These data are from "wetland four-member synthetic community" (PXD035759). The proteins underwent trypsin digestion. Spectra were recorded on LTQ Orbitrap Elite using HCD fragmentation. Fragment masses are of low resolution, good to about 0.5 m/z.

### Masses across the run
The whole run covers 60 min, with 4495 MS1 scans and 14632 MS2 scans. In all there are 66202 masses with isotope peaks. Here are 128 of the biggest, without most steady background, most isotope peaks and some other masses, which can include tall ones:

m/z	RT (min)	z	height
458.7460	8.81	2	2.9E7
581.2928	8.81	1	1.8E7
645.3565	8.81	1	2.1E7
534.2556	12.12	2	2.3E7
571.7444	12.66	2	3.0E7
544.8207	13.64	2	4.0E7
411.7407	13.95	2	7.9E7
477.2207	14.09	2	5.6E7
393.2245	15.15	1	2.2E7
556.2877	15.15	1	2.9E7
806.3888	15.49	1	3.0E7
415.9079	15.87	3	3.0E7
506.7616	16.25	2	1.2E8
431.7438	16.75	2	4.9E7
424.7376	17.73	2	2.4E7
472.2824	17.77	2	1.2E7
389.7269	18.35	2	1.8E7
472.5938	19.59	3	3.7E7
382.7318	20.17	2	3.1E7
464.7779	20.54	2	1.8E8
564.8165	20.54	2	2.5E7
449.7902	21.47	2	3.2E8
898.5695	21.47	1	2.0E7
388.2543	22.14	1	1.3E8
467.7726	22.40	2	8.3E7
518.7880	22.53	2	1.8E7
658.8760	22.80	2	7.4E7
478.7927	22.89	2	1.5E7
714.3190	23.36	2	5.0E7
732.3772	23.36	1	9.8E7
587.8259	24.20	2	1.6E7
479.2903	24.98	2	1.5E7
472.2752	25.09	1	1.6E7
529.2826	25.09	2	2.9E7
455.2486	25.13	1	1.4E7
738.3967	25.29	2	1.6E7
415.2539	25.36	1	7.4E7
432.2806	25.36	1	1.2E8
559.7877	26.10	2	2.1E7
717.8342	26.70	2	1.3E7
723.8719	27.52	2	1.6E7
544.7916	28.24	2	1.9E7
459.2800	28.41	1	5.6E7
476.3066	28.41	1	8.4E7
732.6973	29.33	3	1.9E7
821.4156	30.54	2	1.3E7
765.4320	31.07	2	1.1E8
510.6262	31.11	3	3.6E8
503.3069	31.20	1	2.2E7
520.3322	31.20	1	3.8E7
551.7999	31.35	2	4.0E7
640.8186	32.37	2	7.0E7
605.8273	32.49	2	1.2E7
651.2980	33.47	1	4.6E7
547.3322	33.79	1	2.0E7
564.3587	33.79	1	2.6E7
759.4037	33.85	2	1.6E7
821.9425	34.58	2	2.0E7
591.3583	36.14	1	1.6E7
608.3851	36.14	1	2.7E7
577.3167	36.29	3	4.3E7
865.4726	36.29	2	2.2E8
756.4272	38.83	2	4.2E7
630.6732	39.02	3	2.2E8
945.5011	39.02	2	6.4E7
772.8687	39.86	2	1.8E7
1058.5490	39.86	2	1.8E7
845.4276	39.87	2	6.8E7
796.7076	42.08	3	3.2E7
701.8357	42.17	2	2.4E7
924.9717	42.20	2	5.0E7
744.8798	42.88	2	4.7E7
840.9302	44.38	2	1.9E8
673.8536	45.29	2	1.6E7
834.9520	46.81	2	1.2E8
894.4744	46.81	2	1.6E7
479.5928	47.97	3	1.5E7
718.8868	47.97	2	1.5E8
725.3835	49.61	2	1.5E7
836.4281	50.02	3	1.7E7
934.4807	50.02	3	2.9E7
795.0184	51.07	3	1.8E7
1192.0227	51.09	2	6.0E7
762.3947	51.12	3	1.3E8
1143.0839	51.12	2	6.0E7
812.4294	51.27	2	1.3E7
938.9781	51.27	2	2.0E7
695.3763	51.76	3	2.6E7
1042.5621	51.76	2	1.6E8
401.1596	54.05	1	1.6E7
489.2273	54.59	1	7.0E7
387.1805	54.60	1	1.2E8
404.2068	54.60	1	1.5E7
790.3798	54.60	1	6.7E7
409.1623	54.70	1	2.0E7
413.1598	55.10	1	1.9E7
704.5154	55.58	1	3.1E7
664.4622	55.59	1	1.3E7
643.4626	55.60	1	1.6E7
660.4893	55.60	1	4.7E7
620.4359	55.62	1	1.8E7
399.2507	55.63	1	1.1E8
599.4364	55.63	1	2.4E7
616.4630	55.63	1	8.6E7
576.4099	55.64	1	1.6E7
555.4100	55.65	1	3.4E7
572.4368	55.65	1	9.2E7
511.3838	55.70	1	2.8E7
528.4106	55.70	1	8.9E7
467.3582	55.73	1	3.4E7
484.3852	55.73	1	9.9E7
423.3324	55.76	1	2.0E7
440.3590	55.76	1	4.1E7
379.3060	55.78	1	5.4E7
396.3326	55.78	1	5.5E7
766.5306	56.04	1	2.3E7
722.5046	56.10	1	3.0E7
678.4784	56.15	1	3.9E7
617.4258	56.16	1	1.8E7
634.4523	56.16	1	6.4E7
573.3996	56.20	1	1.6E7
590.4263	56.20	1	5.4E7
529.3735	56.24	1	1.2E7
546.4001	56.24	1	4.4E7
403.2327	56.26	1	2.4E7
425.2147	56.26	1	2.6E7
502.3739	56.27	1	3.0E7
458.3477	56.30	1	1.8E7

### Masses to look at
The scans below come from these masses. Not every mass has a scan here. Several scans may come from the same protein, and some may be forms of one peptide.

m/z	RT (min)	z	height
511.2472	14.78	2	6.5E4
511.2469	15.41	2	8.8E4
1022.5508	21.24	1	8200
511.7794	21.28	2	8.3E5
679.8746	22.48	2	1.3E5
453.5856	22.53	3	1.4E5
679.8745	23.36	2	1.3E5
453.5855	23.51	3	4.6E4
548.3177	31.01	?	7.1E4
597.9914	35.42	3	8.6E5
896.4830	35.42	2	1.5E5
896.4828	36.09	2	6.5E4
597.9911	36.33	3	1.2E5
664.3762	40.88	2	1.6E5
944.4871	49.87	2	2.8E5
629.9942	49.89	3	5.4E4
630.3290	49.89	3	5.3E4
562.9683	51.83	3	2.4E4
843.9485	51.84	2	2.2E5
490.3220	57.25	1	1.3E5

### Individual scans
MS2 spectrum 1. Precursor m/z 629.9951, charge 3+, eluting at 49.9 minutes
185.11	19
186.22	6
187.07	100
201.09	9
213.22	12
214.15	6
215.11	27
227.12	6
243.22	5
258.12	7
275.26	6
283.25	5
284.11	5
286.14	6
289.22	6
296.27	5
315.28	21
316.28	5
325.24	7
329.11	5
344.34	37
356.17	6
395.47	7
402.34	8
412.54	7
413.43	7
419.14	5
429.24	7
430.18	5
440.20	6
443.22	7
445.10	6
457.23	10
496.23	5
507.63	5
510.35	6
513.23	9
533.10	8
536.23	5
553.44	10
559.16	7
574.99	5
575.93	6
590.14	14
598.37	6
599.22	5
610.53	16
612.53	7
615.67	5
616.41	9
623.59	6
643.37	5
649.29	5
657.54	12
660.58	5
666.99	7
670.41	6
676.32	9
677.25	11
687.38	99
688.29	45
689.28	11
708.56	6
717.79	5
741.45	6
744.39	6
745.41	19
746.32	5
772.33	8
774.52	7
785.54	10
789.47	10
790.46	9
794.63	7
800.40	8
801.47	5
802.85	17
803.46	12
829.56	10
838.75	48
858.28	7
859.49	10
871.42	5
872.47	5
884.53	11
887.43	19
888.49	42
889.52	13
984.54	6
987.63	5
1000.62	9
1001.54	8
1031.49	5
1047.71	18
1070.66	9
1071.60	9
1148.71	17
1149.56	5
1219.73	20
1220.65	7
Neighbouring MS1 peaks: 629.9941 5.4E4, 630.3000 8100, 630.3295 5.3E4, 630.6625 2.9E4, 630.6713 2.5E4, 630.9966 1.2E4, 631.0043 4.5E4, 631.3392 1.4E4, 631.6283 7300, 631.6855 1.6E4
Assignments: 185.11 = a2 | 213.22 = b2 | 275.26 = y2 | 344.34 = y6++ | 687.38 = y6 | 688.29 = y6 13C | 772.33 = b7-NH3 | 789.47 = b7 | 800.40 = y7 | 802.85 = y14++ | 829.56 = y15-H2O++ | 838.75 = y15++ | 887.43 = y8 | 888.49 = b8 | 889.52 = b8 13C | 1000.62 = y9
Candidates, best first:
1) VLAEFDNVLSIPGEEQK: secure, 99%

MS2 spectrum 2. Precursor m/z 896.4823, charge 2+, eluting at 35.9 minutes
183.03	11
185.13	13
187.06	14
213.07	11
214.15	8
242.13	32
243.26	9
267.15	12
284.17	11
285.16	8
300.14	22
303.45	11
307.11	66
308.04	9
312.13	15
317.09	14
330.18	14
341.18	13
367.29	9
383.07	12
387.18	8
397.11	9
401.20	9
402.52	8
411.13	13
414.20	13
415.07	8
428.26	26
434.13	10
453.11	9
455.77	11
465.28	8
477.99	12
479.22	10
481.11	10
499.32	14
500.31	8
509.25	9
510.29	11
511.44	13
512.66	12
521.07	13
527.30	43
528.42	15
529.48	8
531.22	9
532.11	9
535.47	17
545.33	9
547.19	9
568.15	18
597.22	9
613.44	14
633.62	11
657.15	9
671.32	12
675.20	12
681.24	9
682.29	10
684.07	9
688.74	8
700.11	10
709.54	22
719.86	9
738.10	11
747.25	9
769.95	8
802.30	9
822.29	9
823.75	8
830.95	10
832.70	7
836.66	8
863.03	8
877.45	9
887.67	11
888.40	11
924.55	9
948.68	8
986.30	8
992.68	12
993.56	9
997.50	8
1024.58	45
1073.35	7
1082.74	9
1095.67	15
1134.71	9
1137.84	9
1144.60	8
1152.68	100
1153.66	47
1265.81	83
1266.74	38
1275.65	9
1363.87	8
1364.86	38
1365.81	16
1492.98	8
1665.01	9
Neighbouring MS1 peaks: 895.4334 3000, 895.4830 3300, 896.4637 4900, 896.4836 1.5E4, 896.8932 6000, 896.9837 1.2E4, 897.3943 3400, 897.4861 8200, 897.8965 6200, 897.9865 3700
Assignments: 187.06 = b2 | 300.14 = b3 | 428.26 = b4 | 499.32 = a5 | 509.25 = b5-H2O | 510.29 = b5-NH3 | 527.30 = b5 | 528.42 = b5 13C | 633.62 = y11++ | 709.54 = y5 | 887.67 = precursor-H2O++ | 1024.58 = y8 | 1095.67 = y9 | 1152.68 = y10 | 1153.66 = y10 13C | 1265.81 = y11 | 1266.74 = y11 13C | 1364.86 = y12 | 1365.81 = y12 13C | 1492.98 = y13
Candidates, best first:
1) GEIQVIGATTLNEYRK: secure, 99%

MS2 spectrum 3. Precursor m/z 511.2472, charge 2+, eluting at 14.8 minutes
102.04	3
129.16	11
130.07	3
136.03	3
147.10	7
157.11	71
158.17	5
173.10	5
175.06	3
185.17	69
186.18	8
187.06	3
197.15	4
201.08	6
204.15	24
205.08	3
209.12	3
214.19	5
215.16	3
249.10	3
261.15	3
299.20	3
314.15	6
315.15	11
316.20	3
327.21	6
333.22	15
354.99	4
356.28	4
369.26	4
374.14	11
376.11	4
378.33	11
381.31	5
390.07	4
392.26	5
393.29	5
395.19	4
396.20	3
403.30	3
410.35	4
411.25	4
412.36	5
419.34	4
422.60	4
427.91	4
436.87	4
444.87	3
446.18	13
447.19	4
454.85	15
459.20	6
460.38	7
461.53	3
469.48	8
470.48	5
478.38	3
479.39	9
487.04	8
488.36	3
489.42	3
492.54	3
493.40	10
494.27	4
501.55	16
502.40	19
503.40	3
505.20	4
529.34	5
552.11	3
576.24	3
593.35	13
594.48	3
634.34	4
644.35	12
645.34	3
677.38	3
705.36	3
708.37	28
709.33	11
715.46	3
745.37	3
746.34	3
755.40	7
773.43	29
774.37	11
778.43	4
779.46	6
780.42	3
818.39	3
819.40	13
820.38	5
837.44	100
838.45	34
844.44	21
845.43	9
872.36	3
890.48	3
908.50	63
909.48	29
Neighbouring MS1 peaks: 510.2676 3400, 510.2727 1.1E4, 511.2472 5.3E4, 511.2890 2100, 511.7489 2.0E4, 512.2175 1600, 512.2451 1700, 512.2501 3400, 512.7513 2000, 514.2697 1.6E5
Assignments: 129.16 = y1-H2O | 147.10 = y1 | 157.11 = a2 | 185.17 = b2 | 204.15 = y2 | 314.15 = b3 | 315.15 = y3-H2O | 333.22 = y3 | 446.18 = y4 | 447.19 = y4 13C | 454.85 = y8++ | 502.40 = precursor-H2O++ | 576.24 = b5 | 593.35 = y5 | 594.48 = y5 13C | 708.37 = y6 | 709.33 = y6 13C | 818.39 = b7 | 819.40 = y7-H2O | 837.44 = y7 | 838.45 = y7 13C | 890.48 = y8-H2O | 908.50 = y8 | 909.48 = y8 13C
Candidates, best first:
1) LAEDM[Oxidation]LEGK: secure, 99%

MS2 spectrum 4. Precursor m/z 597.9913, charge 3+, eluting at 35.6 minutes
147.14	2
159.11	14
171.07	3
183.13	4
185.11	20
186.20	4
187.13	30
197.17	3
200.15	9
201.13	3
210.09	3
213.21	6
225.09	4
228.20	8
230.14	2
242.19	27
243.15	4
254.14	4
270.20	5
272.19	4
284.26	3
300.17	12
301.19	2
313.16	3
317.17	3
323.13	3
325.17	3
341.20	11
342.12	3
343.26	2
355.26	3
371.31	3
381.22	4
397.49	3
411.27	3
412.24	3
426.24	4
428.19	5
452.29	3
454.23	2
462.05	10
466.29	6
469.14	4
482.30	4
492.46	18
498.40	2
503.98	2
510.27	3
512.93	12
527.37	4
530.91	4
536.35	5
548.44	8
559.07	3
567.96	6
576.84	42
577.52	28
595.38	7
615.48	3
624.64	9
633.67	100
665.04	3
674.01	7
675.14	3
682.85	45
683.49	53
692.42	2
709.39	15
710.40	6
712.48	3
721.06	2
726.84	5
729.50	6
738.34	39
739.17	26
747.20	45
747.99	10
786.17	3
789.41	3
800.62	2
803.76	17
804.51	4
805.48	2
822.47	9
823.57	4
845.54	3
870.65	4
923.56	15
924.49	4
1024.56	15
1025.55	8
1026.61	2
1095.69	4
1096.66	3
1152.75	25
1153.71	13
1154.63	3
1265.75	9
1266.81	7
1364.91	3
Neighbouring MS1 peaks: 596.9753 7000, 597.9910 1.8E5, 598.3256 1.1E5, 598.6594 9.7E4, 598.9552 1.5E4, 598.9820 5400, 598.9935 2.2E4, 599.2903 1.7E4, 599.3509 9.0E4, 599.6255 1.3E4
The same neutral mass as scan 2, at another charge and at about the same time. Shared peaks include scan 2's b5, y5, y8, y9, y10, y11, y11++ and y12.
Assignments: 147.14 = y1 | 159.11 = a2 | 187.13 = b2 | 272.19 = a3 | 300.17 = b3 | 428.19 = b4 | 466.29 = y3 | 510.27 = b5-NH3 | 512.93 = y8++ | 527.37 = b5 | 548.44 = y9++ | 576.84 = y10++ | 595.38 = y4 | 633.67 = y11++ | 682.85 = y12++ | 709.39 = y5 | 710.40 = y5 13C | 747.20 = y13++ | 803.76 = y14++ | 804.51 = y6-H2O | 822.47 = y6 | 923.56 = y7 | 924.49 = y7 13C | 1024.56 = y8 | 1025.55 = y8 13C | 1095.69 = y9 | 1096.66 = y9 13C | 1152.75 = y10 | 1153.71 = y10 13C | 1265.75 = y11 | 1266.81 = y11 13C | 1364.91 = y12
Candidates, best first:
1) GEIQVIGATTLNEYRK: secure, 99%

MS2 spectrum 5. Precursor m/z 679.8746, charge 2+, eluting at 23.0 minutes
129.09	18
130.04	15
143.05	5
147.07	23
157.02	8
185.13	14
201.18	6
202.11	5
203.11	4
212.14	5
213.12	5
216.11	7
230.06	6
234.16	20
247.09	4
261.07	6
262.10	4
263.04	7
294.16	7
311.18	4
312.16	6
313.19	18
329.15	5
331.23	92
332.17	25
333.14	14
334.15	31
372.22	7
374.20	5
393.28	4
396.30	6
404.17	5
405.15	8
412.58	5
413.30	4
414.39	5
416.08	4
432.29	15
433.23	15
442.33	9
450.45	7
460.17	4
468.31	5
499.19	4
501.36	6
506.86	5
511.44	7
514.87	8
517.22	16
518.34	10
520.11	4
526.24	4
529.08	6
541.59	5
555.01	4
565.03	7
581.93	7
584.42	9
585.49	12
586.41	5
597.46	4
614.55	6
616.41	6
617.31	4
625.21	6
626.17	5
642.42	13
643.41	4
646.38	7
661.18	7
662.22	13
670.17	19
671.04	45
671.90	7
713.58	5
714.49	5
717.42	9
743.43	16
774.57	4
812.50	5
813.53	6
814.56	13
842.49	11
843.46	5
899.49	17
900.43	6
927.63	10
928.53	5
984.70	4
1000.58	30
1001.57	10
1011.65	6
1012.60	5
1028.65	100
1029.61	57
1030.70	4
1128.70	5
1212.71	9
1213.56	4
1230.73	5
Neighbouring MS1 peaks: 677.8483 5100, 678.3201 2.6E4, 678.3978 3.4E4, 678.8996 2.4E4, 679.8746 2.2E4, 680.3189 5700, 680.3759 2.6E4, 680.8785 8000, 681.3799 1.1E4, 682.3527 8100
Assignments: 129.09 = a1 or y1-H2O | 147.07 = y1 | 216.11 = y2-H2O | 234.16 = y2 | 313.19 = y3-H2O | 331.23 = y3 | 404.17 = a3 | 432.29 = b3 | 442.33 = y4-H2O | 460.17 = y4 | 501.36 = a4 | 517.22 = y5 | 616.41 = y6 | 642.42 = b5 | 643.41 = b5 13C | 671.04 = precursor-H2O++ | 717.42 = y7 | 743.43 = b6 | 812.50 = y8-H2O | 813.53 = y8-NH3 | 842.49 = b7 | 843.46 = b7 13C | 899.49 = b8 | 900.43 = b8 13C | 927.63 = y9 | 928.53 = y9 13C | 1000.58 = a9 | 1028.65 = b9 | 1029.61 = b9 13C | 1212.71 = b11 | 1213.56 = b11 13C
Candidates, best first:
1) RFQPITVGEPSK: secure, 99%

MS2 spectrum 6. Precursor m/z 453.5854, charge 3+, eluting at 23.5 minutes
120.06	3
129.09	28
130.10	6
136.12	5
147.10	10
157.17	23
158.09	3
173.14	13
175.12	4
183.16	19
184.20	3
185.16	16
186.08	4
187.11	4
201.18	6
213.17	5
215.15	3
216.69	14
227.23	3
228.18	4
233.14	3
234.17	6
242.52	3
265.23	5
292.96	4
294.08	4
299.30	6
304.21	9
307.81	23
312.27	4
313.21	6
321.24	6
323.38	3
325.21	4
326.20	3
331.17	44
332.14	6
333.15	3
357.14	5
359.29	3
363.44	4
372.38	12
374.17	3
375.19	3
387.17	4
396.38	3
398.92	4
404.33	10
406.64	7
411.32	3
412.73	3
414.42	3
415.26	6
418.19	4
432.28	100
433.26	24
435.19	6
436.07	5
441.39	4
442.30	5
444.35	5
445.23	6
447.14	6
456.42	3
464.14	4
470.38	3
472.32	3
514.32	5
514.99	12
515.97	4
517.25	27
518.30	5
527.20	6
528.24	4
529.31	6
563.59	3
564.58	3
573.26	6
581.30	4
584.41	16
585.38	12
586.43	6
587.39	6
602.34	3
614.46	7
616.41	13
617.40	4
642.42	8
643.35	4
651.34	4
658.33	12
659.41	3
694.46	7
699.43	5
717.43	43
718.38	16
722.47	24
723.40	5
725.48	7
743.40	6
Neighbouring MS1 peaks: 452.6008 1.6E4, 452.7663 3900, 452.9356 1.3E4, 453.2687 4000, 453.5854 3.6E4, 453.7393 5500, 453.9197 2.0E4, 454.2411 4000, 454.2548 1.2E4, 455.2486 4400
Same neutral mass as scan 5, at another charge. The peaks in common include scan 5's b5, b6, y1, y2, y3, y5, y6 and y7.
Assignments: 129.09 = y1-H2O or a1 | 147.10 = y1 | 216.69 = b3++ | 234.17 = y2 | 304.21 = b2 | 331.17 = y3 | 372.38 = b6++ | 404.33 = a3 | 432.28 = b3 | 433.26 = b3 13C | 514.99 = b9++ | 517.25 = y5 | 518.30 = y5 13C | 529.31 = b4 | 616.41 = y6 | 617.40 = y6 13C | 642.42 = b5 | 643.35 = b5 13C | 717.43 = y7 | 718.38 = y7 13C | 743.40 = b6
Candidates, best first:
1) RFQPITVGEPSK: secure, 99%

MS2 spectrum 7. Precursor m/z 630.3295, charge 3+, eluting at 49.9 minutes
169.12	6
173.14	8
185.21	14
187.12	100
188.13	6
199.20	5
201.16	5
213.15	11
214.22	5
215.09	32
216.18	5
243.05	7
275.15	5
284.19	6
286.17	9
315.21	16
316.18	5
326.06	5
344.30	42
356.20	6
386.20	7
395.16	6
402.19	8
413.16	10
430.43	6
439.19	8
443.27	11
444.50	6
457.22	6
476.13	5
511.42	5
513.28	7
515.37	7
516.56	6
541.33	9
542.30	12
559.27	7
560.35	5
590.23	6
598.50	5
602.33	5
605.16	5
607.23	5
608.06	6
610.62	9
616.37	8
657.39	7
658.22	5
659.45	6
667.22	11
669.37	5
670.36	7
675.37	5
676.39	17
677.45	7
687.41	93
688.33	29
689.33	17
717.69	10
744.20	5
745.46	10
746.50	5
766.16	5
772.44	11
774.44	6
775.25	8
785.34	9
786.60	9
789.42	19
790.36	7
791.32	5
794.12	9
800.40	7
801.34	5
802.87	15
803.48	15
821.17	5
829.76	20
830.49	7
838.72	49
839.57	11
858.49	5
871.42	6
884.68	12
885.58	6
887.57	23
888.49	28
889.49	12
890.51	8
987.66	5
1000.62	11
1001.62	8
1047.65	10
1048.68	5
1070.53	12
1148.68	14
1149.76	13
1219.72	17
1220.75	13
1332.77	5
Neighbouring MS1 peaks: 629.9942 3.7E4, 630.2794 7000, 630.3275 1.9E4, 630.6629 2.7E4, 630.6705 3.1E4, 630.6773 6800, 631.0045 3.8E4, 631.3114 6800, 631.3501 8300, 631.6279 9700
Assignments: 185.21 = a2 | 213.15 = b2 | 275.15 = y2 | 284.19 = b3 | 344.30 = y6++ | 386.20 = y3-H2O | 413.16 = b4 | 515.37 = y4-H2O | 541.33 = y10-H2O++ | 542.30 = b5-H2O | 590.23 = y5 | 657.39 = b6-H2O | 670.36 = y6-NH3 | 675.37 = b6 | 687.41 = y6 | 688.33 = y6 13C | 772.44 = b7-NH3 | 789.42 = b7 | 790.36 = b7 13C | 794.12 = y14-H2O++ | 800.40 = y7 | 802.87 = y14++ | 838.72 = y15++ | 887.57 = y8 | 888.49 = b8 | 889.49 = b8 13C | 1000.62 = y9
Candidates, best first:
1) VLAEFDNVLSIPGEEQK as its M+1 isotope: secure, 99%

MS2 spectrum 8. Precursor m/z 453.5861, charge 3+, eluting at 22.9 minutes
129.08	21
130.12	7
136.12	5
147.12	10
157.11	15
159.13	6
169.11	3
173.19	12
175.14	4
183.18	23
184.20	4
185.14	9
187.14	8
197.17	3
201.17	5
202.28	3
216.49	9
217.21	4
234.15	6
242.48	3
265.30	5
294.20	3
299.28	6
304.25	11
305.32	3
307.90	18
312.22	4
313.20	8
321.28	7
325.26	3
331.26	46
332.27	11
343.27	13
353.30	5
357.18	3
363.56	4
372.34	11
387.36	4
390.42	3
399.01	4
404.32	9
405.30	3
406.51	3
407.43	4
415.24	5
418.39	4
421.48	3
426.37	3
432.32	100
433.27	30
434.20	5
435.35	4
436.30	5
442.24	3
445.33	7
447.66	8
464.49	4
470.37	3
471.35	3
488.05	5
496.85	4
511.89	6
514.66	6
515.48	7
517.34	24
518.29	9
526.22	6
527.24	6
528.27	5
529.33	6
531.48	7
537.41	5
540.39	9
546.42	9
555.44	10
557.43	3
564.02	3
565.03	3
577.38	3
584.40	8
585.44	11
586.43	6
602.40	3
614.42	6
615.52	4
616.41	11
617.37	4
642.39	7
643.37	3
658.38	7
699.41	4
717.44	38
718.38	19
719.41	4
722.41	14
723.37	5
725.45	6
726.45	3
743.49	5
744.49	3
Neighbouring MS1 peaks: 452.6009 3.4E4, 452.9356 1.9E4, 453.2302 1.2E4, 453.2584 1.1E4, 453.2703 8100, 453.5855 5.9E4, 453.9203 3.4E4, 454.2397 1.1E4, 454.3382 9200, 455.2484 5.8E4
The same neutral mass as scan 5, in a different charge state and at about the same time. The peaks in common include that scan's b5, b6, y1, y2, y3, y5, y6 and y7.
Assignments: 129.08 = a1 or y1-H2O | 147.12 = y1 | 234.15 = y2 | 304.25 = b2 | 331.26 = y3 | 372.34 = b6++ | 404.32 = a3 | 432.32 = b3 | 433.27 = b3 13C | 517.34 = y5 | 518.29 = y5 13C | 529.33 = b4 | 616.41 = y6 | 617.37 = y6 13C | 642.39 = b5 | 643.37 = b5 13C | 717.44 = y7 | 718.38 = y7 13C | 743.49 = b6
Candidates, best first:
1) RFQPITVGEPSK: secure, 99%

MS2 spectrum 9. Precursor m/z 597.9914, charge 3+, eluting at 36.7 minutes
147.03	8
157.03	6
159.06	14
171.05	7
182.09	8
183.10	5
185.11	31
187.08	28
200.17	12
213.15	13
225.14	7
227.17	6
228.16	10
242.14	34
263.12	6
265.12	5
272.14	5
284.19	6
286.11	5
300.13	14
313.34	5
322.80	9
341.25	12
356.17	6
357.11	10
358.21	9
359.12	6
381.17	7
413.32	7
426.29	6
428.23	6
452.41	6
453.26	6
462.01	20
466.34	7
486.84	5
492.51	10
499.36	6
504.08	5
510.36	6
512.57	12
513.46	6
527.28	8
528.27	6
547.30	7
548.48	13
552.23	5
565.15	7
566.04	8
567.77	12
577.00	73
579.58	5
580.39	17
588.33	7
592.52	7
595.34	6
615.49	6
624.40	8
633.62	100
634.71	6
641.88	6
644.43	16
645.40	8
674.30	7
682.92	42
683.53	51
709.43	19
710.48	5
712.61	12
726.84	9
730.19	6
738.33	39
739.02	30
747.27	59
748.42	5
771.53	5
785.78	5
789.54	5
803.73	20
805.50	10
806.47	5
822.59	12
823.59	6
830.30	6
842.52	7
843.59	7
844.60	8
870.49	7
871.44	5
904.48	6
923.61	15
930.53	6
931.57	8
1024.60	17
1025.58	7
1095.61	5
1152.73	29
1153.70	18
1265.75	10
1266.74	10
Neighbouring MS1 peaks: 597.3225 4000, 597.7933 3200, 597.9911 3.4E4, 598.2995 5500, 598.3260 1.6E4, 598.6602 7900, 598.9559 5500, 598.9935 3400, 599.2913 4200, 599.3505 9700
Same precursor as scan 4. The peaks in common include scan 4's y9++, y10, y10++, y11, y11++, y12++, y13++ and y14++.
Assignments: 147.03 = y1 | 159.06 = a2 | 187.08 = b2 | 272.14 = a3 | 300.13 = b3 | 428.23 = b4 | 466.34 = y3 | 510.36 = b5-NH3 | 527.28 = b5 | 548.48 = y9++ | 577.00 = y10++ | 595.34 = y4 | 633.62 = y11++ | 682.92 = y12++ | 709.43 = y5 | 710.48 = y5 13C | 747.27 = y13++ | 803.73 = y14++ | 805.50 = y6-NH3 | 806.47 = y6-NH3 13C | 822.59 = y6 | 923.61 = y7 | 1024.60 = y8 | 1025.58 = y8 13C | 1095.61 = y9 | 1152.73 = y10 | 1153.70 = y10 13C | 1265.75 = y11 | 1266.74 = y11 13C
Candidates, best first:
1) GEIQVIGATTLNEYRK: secure, 99%

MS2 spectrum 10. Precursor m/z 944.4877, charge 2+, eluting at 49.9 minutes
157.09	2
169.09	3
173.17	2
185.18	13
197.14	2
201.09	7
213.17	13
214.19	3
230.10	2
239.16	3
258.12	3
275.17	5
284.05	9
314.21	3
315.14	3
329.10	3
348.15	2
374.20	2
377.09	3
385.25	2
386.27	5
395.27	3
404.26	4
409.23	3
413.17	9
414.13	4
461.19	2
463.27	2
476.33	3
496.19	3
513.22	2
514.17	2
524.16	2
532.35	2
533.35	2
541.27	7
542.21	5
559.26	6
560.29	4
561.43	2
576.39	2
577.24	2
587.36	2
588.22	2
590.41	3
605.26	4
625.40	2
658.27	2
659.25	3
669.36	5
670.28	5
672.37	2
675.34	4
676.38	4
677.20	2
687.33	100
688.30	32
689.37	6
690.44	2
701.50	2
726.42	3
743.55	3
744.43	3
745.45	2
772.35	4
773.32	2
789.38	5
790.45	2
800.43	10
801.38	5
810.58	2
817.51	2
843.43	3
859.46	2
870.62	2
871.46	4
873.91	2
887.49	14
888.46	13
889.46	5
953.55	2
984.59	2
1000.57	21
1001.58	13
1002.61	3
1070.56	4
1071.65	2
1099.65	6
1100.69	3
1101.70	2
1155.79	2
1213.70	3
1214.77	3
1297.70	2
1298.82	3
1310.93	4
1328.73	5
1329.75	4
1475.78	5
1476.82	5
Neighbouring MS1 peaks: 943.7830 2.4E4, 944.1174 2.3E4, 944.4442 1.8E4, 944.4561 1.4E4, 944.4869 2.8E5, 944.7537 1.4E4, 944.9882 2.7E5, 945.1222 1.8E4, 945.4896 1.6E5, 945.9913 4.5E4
The same neutral mass as scan 1, in a different charge state and at about the same time. The peaks in common include that scan's b2, b7, b8, y2, y6, y7, y8 and y9.
Assignments: 185.18 = a2 | 213.17 = b2 | 258.12 = y2-NH3 | 275.17 = y2 | 284.05 = b3 | 385.25 = a4 | 386.27 = y3-H2O | 395.27 = b4-H2O | 404.26 = y3 | 413.17 = b4 | 590.41 = y5 | 669.36 = y6-H2O | 675.34 = b6 | 687.33 = y6 | 688.30 = y6 13C | 772.35 = b7-NH3 | 773.32 = b7-NH3 13C | 789.38 = b7 | 790.45 = b7 13C | 800.43 = y7 | 801.38 = y7 13C | 871.46 = b8-NH3 | 887.49 = y8 | 888.46 = b8 | 889.46 = b8 13C | 1000.57 = y9 | 1001.58 = b9 | 1002.61 = b9 13C | 1070.56 = b10-H2O | 1099.65 = y10 | 1100.69 = y10 13C | 1213.70 = y11 | 1298.82 = b12 | 1328.73 = y12 | 1329.75 = y12 13C | 1475.78 = y13 | 1476.82 = y13 13C
Candidates, best first:
1) VLAEFDNVLSIPGEEQK: secure, 99%

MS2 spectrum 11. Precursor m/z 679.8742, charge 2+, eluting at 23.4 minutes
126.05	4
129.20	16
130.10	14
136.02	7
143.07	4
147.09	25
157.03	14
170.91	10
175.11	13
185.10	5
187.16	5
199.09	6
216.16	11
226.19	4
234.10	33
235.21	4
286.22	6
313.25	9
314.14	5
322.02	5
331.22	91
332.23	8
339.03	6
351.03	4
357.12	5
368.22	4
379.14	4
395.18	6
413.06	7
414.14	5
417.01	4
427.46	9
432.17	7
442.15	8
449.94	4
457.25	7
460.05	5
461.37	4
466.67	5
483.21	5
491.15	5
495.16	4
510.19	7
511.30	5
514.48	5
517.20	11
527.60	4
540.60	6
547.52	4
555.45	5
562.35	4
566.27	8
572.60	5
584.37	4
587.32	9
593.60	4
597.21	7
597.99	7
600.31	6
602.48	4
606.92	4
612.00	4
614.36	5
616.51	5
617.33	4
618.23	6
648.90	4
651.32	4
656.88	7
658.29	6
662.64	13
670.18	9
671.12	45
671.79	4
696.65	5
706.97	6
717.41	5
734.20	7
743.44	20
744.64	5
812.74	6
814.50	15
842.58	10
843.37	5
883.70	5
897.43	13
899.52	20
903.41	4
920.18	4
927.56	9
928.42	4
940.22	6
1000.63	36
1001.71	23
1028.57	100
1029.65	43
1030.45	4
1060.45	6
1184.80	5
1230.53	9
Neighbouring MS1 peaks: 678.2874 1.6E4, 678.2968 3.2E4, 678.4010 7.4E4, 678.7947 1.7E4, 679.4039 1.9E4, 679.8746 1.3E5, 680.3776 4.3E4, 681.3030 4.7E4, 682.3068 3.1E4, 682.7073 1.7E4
The same neutral mass as scan 6, at another charge and at about the same time. Shared peaks include that scan's b3, b6, y1, y2, y3, y5 and y7.
Assignments: 129.20 = a1 or y1-H2O | 147.09 = y1 | 216.16 = y2-H2O | 234.10 = y2 | 286.22 = b2-H2O | 313.25 = y3-H2O | 331.22 = y3 | 432.17 = b3 | 442.15 = y4-H2O | 517.20 = y5 | 614.36 = a5 | 671.12 = precursor-H2O++ | 717.41 = y7 | 743.44 = b6 | 814.50 = a7 | 842.58 = b7 | 899.52 = b8 | 927.56 = y9 | 928.42 = y9 13C | 1028.57 = b9 | 1029.65 = b9 13C
Candidates, best first:
1) RFQPITVGEPSK: secure, 99%

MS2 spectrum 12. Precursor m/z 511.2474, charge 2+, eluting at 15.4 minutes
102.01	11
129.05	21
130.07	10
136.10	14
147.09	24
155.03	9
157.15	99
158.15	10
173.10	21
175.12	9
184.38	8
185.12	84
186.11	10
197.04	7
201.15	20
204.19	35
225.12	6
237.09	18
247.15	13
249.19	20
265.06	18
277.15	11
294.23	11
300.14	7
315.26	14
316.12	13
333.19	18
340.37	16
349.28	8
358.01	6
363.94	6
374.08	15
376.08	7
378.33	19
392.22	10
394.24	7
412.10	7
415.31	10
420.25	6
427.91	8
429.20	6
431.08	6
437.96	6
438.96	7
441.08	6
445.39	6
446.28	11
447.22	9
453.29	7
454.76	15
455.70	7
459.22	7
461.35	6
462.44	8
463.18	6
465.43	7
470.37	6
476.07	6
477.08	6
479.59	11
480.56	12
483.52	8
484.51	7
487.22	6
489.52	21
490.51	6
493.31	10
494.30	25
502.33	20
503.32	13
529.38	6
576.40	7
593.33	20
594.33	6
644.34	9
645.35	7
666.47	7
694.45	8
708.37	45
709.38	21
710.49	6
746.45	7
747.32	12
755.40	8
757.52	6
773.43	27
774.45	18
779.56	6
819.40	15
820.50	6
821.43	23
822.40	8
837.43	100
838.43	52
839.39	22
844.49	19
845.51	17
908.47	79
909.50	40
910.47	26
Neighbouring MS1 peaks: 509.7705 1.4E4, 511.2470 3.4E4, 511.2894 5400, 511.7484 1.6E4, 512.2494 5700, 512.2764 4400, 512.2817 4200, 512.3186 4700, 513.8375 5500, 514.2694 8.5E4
The same precursor as scan 3. Shared peaks include scan 3's y2, y3, y4, y5, y6, y7, y8 and y8++.
Assignments: 147.09 = y1 | 157.15 = a2 | 185.12 = b2 | 204.19 = y2 | 333.19 = y3 | 429.20 = b4 | 446.28 = y4 | 454.76 = y8++ | 502.33 = precursor-H2O++ | 593.33 = y5 | 594.33 = y5 13C | 708.37 = y6 | 709.38 = y6 13C | 819.40 = y7-H2O | 820.50 = y7-H2O 13C | 837.43 = y7 | 838.43 = y7 13C | 908.47 = y8 | 909.50 = y8 13C
Candidates, best first:
1) LAEDM[Oxidation]LEGK: secure, 99%

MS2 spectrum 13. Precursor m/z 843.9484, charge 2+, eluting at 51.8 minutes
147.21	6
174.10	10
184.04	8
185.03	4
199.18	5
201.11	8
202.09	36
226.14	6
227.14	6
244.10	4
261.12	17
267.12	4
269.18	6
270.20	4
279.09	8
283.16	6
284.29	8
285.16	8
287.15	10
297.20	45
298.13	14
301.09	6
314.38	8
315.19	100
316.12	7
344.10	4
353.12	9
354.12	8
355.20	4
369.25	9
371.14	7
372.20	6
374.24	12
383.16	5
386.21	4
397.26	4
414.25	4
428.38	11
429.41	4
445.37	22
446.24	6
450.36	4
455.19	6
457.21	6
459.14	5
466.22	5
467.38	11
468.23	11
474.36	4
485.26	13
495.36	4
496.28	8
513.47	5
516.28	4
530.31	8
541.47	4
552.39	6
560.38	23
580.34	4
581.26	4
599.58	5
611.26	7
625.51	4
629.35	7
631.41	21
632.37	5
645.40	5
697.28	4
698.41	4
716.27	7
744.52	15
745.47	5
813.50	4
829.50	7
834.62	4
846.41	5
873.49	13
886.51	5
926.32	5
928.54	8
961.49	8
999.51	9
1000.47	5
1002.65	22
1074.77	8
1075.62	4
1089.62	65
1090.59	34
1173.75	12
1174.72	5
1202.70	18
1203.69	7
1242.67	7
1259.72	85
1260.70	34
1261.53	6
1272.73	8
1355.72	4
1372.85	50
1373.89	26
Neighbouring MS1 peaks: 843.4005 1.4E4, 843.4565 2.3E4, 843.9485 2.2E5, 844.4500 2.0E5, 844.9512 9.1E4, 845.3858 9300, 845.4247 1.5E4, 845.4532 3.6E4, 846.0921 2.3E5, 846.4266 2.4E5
Assignments: 147.21 = y1 | 174.10 = a2 | 184.04 = b2-H2O | 202.09 = b2 | 261.12 = y2 | 287.15 = a3 | 297.20 = b3-H2O | 315.19 = b3 | 374.24 = y3 | 428.38 = b4 | 429.41 = b4 13C | 445.37 = y4 | 446.24 = y4 13C | 467.38 = b5-H2O | 468.23 = b5-NH3 | 485.26 = b5 | 560.38 = y5 | 580.34 = b6-H2O | 631.41 = y6 | 632.37 = y6 13C | 744.52 = y7 | 745.47 = y7 13C | 873.49 = y8 | 1002.65 = y9 | 1089.62 = y10 | 1090.59 = y10 13C | 1202.70 = y11 | 1203.69 = y11 13C | 1259.72 = y12 | 1260.70 = y12 13C | 1372.85 = y13 | 1373.89 = y13 13C
Candidates, best first:
1) NSIIGISEELADALNK: secure, 99%

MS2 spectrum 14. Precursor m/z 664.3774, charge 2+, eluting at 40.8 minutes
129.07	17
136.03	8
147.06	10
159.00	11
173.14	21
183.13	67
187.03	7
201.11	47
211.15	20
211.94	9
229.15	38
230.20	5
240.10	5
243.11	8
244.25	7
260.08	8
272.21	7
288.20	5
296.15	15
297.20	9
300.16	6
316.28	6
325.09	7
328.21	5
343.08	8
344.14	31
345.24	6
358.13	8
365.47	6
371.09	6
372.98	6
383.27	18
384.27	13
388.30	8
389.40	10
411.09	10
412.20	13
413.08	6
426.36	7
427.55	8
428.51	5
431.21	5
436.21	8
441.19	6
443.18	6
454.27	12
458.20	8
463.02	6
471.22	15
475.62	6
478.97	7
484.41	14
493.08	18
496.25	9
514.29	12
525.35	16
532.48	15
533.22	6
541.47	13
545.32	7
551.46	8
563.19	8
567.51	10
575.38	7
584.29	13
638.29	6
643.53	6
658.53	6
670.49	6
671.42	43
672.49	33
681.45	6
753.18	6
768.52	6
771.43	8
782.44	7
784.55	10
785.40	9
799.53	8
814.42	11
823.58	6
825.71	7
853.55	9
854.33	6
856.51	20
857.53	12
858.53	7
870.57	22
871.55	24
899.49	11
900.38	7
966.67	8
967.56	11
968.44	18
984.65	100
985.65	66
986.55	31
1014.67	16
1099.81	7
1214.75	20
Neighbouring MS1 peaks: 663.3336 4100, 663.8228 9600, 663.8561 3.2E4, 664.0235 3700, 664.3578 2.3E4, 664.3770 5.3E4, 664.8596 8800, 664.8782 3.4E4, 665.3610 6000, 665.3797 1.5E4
Assignments: 129.07 = y1-H2O | 147.06 = y1 | 201.11 = a2 | 211.15 = b2-H2O | 229.15 = b2 | 260.08 = y2 | 496.25 = b5-H2O | 514.29 = b5 | 814.42 = y7 | 853.55 = y8-H2O | 870.57 = b8 | 871.55 = y8 | 986.55 = y9 | 1214.75 = y11
Candidates, best first:
1) IDLDGENIVVIK: secure, 99%

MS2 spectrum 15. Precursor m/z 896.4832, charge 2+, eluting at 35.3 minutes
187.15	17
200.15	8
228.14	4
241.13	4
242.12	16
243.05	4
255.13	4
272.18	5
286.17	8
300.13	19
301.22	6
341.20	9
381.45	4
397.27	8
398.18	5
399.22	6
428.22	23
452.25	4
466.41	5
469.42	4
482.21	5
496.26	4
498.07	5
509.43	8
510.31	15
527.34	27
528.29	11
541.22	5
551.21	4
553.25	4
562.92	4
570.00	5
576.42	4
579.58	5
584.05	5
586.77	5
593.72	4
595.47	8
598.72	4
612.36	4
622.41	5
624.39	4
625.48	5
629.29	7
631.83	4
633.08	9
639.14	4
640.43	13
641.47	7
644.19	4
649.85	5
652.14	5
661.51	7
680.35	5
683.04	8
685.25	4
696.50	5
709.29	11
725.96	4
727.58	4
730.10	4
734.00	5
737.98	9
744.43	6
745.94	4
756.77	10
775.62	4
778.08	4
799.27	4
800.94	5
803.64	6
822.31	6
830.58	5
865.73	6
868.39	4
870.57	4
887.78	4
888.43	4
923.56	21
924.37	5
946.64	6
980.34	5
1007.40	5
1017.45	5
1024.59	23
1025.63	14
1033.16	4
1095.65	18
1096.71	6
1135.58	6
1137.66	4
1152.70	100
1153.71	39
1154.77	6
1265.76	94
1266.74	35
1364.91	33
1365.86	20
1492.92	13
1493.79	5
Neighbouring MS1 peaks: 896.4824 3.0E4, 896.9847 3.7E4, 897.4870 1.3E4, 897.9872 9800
Same neutral mass as scan 4, at another charge and at about the same time. Recurring here: scan 4's y5, y7, y8, y9, y10, y11, y12 and y12++.
Assignments: 187.15 = b2 | 272.18 = a3 | 300.13 = b3 | 428.22 = b4 | 466.41 = y3 | 509.43 = b5-H2O | 510.31 = b5-NH3 | 527.34 = b5 | 528.29 = b5 13C | 595.47 = y4 | 612.36 = a6 | 622.41 = b6-H2O | 640.43 = b6 | 641.47 = b6 13C | 680.35 = b7-NH3 | 683.04 = y12++ | 709.29 = y5 | 737.98 = y13-H2O++ | 923.56 = y7 | 924.37 = y7 13C | 1024.59 = y8 | 1025.63 = y8 13C | 1095.65 = y9 | 1096.71 = y9 13C | 1152.70 = y10 | 1153.71 = y10 13C | 1265.76 = y11 | 1266.74 = y11 13C | 1364.91 = y12 | 1365.86 = y12 13C | 1492.92 = y13 | 1493.79 = y13 13C
Candidates, best first:
1) GEIQVIGATTLNEYRK: secure, 99%

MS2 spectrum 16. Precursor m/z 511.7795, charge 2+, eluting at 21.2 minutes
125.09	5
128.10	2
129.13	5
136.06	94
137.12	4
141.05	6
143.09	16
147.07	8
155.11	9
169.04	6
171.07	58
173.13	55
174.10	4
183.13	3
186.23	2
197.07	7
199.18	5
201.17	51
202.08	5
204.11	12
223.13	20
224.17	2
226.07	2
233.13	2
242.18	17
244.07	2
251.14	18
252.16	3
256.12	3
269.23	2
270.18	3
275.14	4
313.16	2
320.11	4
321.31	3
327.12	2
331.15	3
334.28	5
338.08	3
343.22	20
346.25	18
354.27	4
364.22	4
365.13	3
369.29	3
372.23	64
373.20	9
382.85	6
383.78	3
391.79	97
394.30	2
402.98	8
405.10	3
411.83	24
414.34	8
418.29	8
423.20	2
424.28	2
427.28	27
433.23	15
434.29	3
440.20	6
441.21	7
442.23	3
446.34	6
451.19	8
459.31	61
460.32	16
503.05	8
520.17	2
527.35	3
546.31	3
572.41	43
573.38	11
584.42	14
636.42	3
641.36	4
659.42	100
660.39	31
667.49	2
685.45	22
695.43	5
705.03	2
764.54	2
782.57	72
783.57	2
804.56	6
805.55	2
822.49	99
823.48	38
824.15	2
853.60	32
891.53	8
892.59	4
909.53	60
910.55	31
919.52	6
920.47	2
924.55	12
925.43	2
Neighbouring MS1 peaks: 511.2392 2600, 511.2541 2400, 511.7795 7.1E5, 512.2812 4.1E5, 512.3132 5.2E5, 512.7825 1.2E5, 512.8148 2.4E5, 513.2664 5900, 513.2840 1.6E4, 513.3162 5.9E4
Assignments: 129.13 = y1-H2O | 136.06 = imm Y | 147.07 = y1 | 173.13 = a2 | 183.13 = b2-H2O | 186.23 = y2-H2O | 201.17 = b2 | 204.11 = y2 | 275.14 = y3 | 346.25 = b3-H2O | 354.27 = y4-H2O | 364.22 = b3 | 372.23 = y4 | 373.20 = y4 13C | 411.83 = y8++ | 433.23 = b4-H2O | 434.29 = b4-H2O 13C | 451.19 = b4 | 459.31 = y5 | 460.32 = y5 13C | 503.05 = precursor-H2O++ | 546.31 = b5-H2O | 572.41 = y6 | 573.38 = y6 13C | 641.36 = y7-H2O | 659.42 = y7 | 660.39 = y7 13C | 804.56 = y8-H2O | 822.49 = y8 | 823.48 = y8 13C | 891.53 = y9-H2O | 892.59 = y9-H2O 13C | 909.53 = y9 | 910.55 = y9 13C
Candidates, best first:
1) LSYSISPAGK: secure, 99%

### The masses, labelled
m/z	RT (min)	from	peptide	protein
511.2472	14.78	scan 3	LAEDM[Oxidation]LEGK	ATPase AAA-2 domain protein (B8I5P7)
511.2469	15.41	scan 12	LAEDM[Oxidation]LEGK	ATPase AAA-2 domain protein (B8I5P7)
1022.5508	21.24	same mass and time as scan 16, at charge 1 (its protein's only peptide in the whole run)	LSYSISPAGK	DUF4364 domain-containing protein (B8I182) (rests on one peptide)
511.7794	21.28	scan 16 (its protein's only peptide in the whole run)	LSYSISPAGK	DUF4364 domain-containing protein (B8I182) (rests on one peptide)
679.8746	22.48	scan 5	RFQPITVGEPSK	ATPase AAA-2 domain protein (B8I5P7)
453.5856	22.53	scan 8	RFQPITVGEPSK	ATPase AAA-2 domain protein (B8I5P7)
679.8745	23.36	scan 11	RFQPITVGEPSK	ATPase AAA-2 domain protein (B8I5P7)
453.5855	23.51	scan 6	RFQPITVGEPSK	ATPase AAA-2 domain protein (B8I5P7)
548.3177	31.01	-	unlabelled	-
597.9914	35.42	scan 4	GEIQVIGATTLNEYRK	ATPase AAA-2 domain protein (B8I5P7)
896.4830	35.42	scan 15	GEIQVIGATTLNEYRK	ATPase AAA-2 domain protein (B8I5P7)
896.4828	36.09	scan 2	GEIQVIGATTLNEYRK	ATPase AAA-2 domain protein (B8I5P7)
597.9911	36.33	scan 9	GEIQVIGATTLNEYRK	ATPase AAA-2 domain protein (B8I5P7)
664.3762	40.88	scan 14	IDLDGENIVVIK	ATPase AAA-2 domain protein (B8I5P7)
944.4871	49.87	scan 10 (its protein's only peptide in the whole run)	VLAEFDNVLSIPGEEQK	engB (rests on one peptide)
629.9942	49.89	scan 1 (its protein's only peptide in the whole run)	VLAEFDNVLSIPGEEQK	engB (rests on one peptide)
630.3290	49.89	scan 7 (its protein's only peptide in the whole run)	VLAEFDNVLSIPGEEQK as its M+1 isotope	engB (rests on one peptide)
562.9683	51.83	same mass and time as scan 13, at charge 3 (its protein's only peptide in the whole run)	NSIIGISEELADALNK	Radical SAM domain protein (B8I5G7) (rests on one peptide)
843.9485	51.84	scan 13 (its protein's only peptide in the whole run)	NSIIGISEELADALNK	Radical SAM domain protein (B8I5G7) (rests on one peptide)
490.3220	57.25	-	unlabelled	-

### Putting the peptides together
- Scans 2, 3, 4, 5, 6, 8, 9, 11, 12, 14 and 15: 4 peptides of ATPase AAA-2 domain protein (Ccel_0327, B8I5P7). These scans cover residues 309-324, 335-346, 781-789 and 798-809 of its 810 residues.